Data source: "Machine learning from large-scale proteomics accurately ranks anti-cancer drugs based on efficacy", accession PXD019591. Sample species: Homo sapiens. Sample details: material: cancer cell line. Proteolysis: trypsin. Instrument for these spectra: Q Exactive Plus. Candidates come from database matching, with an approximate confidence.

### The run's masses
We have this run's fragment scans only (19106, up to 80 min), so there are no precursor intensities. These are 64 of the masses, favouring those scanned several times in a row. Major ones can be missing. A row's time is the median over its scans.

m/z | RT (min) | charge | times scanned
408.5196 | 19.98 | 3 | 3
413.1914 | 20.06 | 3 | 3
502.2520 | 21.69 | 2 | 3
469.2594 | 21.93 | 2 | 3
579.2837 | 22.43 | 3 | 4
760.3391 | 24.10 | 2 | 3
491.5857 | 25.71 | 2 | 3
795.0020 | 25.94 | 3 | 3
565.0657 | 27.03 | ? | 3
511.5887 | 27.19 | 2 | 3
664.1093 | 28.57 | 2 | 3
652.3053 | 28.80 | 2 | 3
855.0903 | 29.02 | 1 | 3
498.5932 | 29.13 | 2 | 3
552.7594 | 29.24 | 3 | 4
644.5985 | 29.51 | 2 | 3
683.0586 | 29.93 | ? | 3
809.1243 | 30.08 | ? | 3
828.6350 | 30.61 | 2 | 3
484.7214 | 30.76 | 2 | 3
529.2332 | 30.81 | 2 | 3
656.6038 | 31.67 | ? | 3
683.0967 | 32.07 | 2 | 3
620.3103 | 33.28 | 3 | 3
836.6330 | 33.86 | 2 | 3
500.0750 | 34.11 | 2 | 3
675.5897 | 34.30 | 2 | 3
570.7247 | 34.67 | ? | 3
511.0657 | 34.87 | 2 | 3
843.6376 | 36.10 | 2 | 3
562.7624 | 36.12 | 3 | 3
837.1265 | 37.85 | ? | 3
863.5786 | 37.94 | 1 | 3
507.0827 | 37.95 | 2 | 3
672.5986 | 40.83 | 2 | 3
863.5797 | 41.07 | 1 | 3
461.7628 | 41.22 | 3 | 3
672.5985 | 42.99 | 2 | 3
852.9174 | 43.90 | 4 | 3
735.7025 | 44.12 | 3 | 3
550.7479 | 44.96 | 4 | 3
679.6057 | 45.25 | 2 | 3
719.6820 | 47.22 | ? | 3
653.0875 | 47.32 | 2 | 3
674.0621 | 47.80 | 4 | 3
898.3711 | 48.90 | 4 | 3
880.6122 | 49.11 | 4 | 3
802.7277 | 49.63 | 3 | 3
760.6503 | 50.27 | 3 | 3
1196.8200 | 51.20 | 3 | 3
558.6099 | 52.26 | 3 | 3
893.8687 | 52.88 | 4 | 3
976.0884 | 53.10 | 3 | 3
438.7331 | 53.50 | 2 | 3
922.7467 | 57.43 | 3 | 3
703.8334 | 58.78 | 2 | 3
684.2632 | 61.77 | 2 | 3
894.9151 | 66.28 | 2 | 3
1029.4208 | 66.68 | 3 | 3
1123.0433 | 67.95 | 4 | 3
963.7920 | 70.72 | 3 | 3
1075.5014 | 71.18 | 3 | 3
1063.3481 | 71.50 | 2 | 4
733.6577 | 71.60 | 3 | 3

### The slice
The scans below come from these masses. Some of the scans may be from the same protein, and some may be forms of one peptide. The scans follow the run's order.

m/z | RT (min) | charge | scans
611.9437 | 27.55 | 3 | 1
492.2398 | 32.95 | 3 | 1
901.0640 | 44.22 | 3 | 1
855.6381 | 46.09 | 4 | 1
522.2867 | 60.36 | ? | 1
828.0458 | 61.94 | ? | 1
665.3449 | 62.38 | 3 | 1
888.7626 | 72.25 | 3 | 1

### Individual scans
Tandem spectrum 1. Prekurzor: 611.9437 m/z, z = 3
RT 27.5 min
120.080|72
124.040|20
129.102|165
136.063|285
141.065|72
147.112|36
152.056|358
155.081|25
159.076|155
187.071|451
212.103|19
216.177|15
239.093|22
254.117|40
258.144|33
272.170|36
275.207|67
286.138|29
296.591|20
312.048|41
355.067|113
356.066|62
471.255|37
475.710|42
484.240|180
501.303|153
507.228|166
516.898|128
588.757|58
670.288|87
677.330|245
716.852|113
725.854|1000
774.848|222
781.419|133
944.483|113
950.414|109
Leading candidate: GEVPGGSAHYGGPS[Phospho]PEKK
Est. probability: 0.90
Source protein: ATP-dependent DNA helicase Q5 (RECQL5, O94762)
Assigned peaks: 147.112 is y_1+; 275.207 is y_2+; 501.303 is y_4+; 774.848 is y_15++; 516.898 is y_15+++; 187.071 is b_2+; 286.138 is b_3+; 129.102 is y_1-H2O+; 781.419 is y_8-H3PO4+; 944.483 is y_9-H3PO4+; 677.330 is y_14-H3PO4++; 725.854 is y_15-H3PO4++; 159.076 is a_2+; 258.144 is a_3+; 155.081 is internal-PG; 212.103 is internal-PGG; 507.228 is internal-PGGSAH

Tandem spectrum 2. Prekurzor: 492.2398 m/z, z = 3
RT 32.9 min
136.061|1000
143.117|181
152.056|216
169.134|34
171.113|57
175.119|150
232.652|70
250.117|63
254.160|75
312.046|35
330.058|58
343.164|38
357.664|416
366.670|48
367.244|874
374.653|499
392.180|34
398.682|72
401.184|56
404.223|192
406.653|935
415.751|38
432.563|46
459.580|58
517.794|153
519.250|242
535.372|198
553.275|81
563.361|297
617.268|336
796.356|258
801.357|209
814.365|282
Leading candidate: RPLPVES[Phospho]PDTQR
Est. probability: 0.99
Source protein: Krueppel-like factor 3 (KLF3, P57682)
Assigned peaks: 175.119 is y_1+; 404.223 is y_3+; 519.250 is y_4+; 254.160 is b_2+; 367.244 is b_3+; 232.652 is b_4++; 563.361 is b_5+; 343.164 is y_6-H3PO4++; 814.365 is y_7-H3PO4+; 535.372 is a_5+; 459.580 is parent-H3PO4+++

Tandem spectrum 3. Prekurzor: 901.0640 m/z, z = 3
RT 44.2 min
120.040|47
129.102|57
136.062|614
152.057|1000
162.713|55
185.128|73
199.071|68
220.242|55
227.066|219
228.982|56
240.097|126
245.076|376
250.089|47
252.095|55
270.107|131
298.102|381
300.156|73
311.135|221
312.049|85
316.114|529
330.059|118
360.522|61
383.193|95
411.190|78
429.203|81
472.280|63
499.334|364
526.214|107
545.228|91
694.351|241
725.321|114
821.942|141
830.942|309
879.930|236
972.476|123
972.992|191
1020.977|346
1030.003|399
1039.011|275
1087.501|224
Leading candidate: EDALDDSVSSSSVHAS[Phospho]PLASS[Phospho]PVRK
Est. probability: 0.40
Next best: EDALDDSVSSSSVHASPLAS[Phospho]S[Phospho]PVRK (prob. 0.10); EDALDDSVSSSS[Phospho]VHASPLASS[Phospho]PVRK (prob. 0.10); EDALDDSVSSSSVHAS[Phospho]PLAS[Phospho]SPVRK (prob. 0.05)
Source protein: E3 SUMO-protein ligase RanBP2 (RANBP2, P49792) (or a close relative), if the peptide is right
Assigned peaks (first sequence): 499.334 is y_4+; 245.076 is b_2+; 316.114 is b_3+; 429.203 is b_4+; 129.102 is y_1-H2O+; 879.930 is y_17-H3PO4++; 972.992 is y_19-H3PO4++; 227.066 is b_2-H2O+; 298.102 is b_3-H2O+; 411.190 is b_4-H2O+; 526.214 is b_5-H2O+; 300.156 is internal-DAL

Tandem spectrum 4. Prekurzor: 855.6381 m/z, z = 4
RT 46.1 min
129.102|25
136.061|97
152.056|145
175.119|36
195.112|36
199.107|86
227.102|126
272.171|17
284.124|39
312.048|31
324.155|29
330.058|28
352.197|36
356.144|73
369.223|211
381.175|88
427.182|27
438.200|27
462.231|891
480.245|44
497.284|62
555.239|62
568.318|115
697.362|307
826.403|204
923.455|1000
Leading candidate: GTEPS[Phospho]PGGTPQPSRPVS[Phospho]PAGPPEGVPEEAQPPR
Est. probability: 0.35
Next best: GTEPSPGGT[Phospho]PQPSRPVS[Phospho]PAGPPEGVPEEAQPPR (prob. 0.10); GTEPS[Phospho]PGGT[Phospho]PQPSRPVSPAGPPEGVPEEAQPPR (prob. 0.10); GT[Phospho]EPSPGGTPQPSRPVS[Phospho]PAGPPEGVPEEAQPPR (prob. 0.10)
Source protein: B-cell CLL/lymphoma 7 protein family member C (BCL7C, Q8WUZ0), if the peptide is right
Assigned peaks (first sequence): 175.119 is y_1+; 272.171 is y_2+; 369.223 is y_3+; 497.284 is y_4+; 568.318 is y_5+; 697.362 is y_6+; 826.403 is y_7+; 923.455 is y_8+; 462.231 is y_8++; 352.197 is y_3-NH3+; 195.112 is internal-PP; 199.107 is internal-TP; 227.102 is internal-EP; 284.124 is internal-PEG; 324.155 is internal-PPE; 356.144 is internal-PEE; 381.175 is internal-GPPE; 427.182 is internal-PEEA; 480.245 is internal-PPEGV; 555.239 is internal-PEEAQ

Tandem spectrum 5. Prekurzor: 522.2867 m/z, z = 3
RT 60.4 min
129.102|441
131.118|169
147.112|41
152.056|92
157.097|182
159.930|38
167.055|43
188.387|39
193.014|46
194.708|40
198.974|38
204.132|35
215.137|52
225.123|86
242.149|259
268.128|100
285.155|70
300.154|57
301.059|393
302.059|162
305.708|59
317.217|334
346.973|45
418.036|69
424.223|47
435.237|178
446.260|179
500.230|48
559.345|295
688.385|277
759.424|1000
Leading candidate: LQAS[Phospho]KIRELLADK
Est. probability: 0.90
Source protein: Pleckstrin homology domain-containing family H member 1 (PLEKHH1, Q9ULM0)
Assigned peaks: 147.112 is y_1+; 446.260 is y_4+; 559.345 is y_5+; 688.385 is y_6+; 242.149 is b_2+; 129.102 is y_1-H2O+; 225.123 is b_2-NH3+; 300.154 is internal-LAD

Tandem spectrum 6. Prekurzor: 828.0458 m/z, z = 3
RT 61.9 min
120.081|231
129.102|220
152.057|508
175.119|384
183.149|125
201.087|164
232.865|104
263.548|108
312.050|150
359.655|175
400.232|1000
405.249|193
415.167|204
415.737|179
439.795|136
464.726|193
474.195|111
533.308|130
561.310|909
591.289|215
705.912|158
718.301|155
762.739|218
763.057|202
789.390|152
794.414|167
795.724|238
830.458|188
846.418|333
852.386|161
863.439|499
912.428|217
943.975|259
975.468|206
Leading candidate: KGVEFPMADLDALS[Phospho]PIHT[Phospho]PQR
Est. probability: 0.90
Source protein: TOM1-like protein 2 (TOM1L2, Q6ZVM7)
Assigned peaks: 175.119 is y_1+; 400.232 is y_3+; 718.301 is y_5+; 359.655 is y_5++; 464.726 is y_7++; 561.310 is b_5+; 789.390 is b_7+; 975.468 is b_9+; 830.458 is y_7-H3PO4+; 415.737 is y_7-H3PO4++; 591.289 is y_10-H3PO4++; 912.428 is y_16-H3PO4++; 533.308 is a_5+; 415.167 is internal-PMAD; 120.081 is immonium F

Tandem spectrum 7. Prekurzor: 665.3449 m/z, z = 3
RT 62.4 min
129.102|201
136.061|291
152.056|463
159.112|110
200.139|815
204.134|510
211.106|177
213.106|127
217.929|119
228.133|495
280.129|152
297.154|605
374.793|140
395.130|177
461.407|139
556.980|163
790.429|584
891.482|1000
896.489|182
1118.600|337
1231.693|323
Leading candidate: NLS[Phospho]PTAVINITSEKLEGK
Est. probability: 0.90
Source protein: Amyloid beta precursor protein binding family B member 2 (APBB2, Q92870)
Assigned peaks: 204.134 is y_2+; 790.429 is y_7+; 891.482 is y_8+; 1118.600 is y_10+; 1231.693 is y_11+; 228.133 is b_2+; 395.130 is b_3+; 129.102 is y_1-H2O+; 211.106 is b_2-NH3+; 297.154 is b_3-H3PO4+; 200.139 is a_2+

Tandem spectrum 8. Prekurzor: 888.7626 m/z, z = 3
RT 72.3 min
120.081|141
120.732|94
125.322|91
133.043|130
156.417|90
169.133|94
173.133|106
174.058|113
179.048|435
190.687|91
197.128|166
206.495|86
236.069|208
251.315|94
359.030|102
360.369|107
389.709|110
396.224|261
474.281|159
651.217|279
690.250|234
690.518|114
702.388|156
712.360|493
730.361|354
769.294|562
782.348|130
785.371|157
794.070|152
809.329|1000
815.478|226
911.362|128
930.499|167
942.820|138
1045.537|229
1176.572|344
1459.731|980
Leading candidate: KQSS[Phospho]EGIPVAQPSVMDDIEVWLR
Est. probability: 0.50
Next best: KQS[Phospho]SEGIPVAQPSVMDDIEVWLR (prob. 0.40)
Source protein: TOM1-like protein 2 (TOM1L2, Q6ZVM7)
Assigned peaks (first sequence): 474.281 is y_3+; 702.388 is y_5+; 815.478 is y_6+; 930.499 is y_7+; 1045.537 is y_8+; 1176.572 is y_9+; 1459.731 is y_12+; 730.361 is y_12++; 120.081 is b_2-H2O++; 712.360 is b_7-H3PO4+; 396.224 is internal-PVAQ

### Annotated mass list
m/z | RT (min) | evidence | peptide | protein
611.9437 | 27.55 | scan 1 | GEVPGGSAHYGGPS[Phospho]PEKK | RECQL5
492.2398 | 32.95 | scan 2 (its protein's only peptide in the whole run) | RPLPVES[Phospho]PDTQR | KLF3 (rests on one peptide)
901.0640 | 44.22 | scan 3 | EDALDDSVSSSSVHAS[Phospho]PLASS[Phospho]PVRK (only a guess) | RANBP2 (or a close relative), if the peptide is right
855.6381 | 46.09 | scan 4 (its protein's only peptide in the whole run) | GTEPS[Phospho]PGGTPQPSRPVS[Phospho]PAGPPEGVPEEAQPPR (only a guess) | BCL7C, if the peptide is right (rests on one peptide)
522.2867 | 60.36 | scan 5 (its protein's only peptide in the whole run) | LQAS[Phospho]KIRELLADK | PLEKHH1 (rests on one peptide)
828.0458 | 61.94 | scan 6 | KGVEFPMADLDALS[Phospho]PIHT[Phospho]PQR | TOM1L2
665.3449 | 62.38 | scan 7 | NLS[Phospho]PTAVINITSEKLEGK | APBB2
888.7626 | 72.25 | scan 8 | KQSS[Phospho]EGIPVAQPSVMDDIEVWLR (site uncertain) | TOM1L2

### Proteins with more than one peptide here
- Scans 6 and 8: 2 peptides of TOM1-like protein 2 (TOM1L2, Q6ZVM7). These scans cover residues 147-167 and 421-443 of its 507 residues.